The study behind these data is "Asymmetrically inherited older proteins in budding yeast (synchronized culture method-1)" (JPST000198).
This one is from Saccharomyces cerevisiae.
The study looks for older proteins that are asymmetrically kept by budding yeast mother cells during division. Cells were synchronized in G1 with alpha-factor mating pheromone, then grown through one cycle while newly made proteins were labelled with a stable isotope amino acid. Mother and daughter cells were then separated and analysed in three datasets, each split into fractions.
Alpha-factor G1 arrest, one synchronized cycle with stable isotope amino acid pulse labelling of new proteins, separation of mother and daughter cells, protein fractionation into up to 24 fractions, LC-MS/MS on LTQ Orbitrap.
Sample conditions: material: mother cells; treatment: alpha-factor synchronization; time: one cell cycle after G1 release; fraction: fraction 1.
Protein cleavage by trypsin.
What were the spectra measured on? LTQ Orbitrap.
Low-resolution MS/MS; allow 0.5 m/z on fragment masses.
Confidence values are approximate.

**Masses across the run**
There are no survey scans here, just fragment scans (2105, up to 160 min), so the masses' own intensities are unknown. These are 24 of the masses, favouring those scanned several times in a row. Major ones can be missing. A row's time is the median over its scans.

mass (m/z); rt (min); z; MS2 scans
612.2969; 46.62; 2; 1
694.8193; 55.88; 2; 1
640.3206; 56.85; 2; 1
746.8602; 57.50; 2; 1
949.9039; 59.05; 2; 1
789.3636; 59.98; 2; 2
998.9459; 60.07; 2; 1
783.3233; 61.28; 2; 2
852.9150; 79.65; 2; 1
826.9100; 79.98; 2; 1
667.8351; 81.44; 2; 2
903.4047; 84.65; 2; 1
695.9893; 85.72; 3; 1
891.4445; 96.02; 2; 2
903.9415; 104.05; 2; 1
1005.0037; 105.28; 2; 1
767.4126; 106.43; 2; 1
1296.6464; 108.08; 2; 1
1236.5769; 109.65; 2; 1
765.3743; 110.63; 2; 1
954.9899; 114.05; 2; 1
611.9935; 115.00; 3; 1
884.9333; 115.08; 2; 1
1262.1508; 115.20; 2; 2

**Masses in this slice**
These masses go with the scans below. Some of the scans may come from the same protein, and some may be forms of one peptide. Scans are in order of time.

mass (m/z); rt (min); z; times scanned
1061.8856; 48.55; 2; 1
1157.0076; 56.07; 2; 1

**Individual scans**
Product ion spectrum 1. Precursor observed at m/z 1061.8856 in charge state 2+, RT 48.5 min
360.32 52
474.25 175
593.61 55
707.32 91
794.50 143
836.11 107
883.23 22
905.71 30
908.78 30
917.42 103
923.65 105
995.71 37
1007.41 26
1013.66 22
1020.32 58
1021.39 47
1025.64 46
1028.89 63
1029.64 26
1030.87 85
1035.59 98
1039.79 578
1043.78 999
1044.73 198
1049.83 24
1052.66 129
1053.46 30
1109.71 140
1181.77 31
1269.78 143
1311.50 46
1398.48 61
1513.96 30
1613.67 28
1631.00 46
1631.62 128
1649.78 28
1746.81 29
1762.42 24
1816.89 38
Labelled peaks: 593.61 = y5+; 794.50 = y7+ +SN; 923.65 = y8+ +E; 1052.66 = y9+ +E; 1109.71 = y10+ +G; 1269.78 = y11+ +C[Carbamidomethyl]; 1513.96 = y13+ +DE; 917.42 = y15++ +C[Carbamidomethyl]C[Carbamidomethyl]; 905.71 = y8-H2O+; 1035.59 = y9-NH3+; 1816.89 = y15-NH3+; 707.32 = b5-H2O+; 836.11 = b6-H2O+; 1311.50 = b10-H2O+; 1398.48 = b11-H2O+
Rank 1: EC[Carbamidomethyl]C[Carbamidomethyl]C[Carbamidomethyl]DEC[Carbamidomethyl]GEESNLNANR[Label:13C(6)]
Conf.: very high, 99%
Source protein: Putative ATP-dependent RNA helicase ECM32 (ECM32, P32644)

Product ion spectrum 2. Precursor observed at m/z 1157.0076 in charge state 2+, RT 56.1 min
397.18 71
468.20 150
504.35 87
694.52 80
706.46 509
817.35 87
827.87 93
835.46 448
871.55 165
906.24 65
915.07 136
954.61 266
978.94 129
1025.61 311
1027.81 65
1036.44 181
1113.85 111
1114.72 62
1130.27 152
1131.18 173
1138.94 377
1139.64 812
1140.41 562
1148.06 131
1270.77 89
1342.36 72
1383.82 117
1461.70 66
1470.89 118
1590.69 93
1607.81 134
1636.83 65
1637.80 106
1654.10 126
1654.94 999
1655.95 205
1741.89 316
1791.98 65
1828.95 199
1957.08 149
Labelled peaks: 954.61 = y8+; 1025.61 = y9+ +A; 1383.82 = y12+ +NED; 1470.89 = y13+ +S; 1654.94 = y15+ +PS; 827.87 = y15++; 1741.89 = y16+ +S; 871.55 = y16++; 1828.95 = y17+ +S; 915.07 = y17++; 1957.08 = y19+ +GA; 978.94 = y19++; 1036.44 = y20++ +D; 694.52 = y6-H2O+; 1636.83 = y15-H2O+; 1637.80 = y15-NH3+; 906.24 = y17-H2O++; 397.18 = b4-NH3+; 468.20 = b5-NH3+; 1270.77 = b13-H2O+; 1148.06 = parent-H2O++; 1655.95 = y15+ isotope
Rank 1: QIDGASSPSSNEDALESDNNEK[Label:13C(6)]
Conf.: high, 90%
Source protein: Polyamine transporter 3 (TPO3, Q06451)

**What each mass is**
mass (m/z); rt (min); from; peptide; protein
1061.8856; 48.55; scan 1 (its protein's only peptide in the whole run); EC[Carbamidomethyl]C[Carbamidomethyl]C[Carbamidomethyl]DEC[Carbamidomethyl]GEESNLNANR[Label:13C(6)]; ECM32 (rests on one peptide)
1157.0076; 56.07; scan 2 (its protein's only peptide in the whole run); QIDGASSPSSNEDALESDNNEK[Label:13C(6)]; TPO3 (rests on one peptide)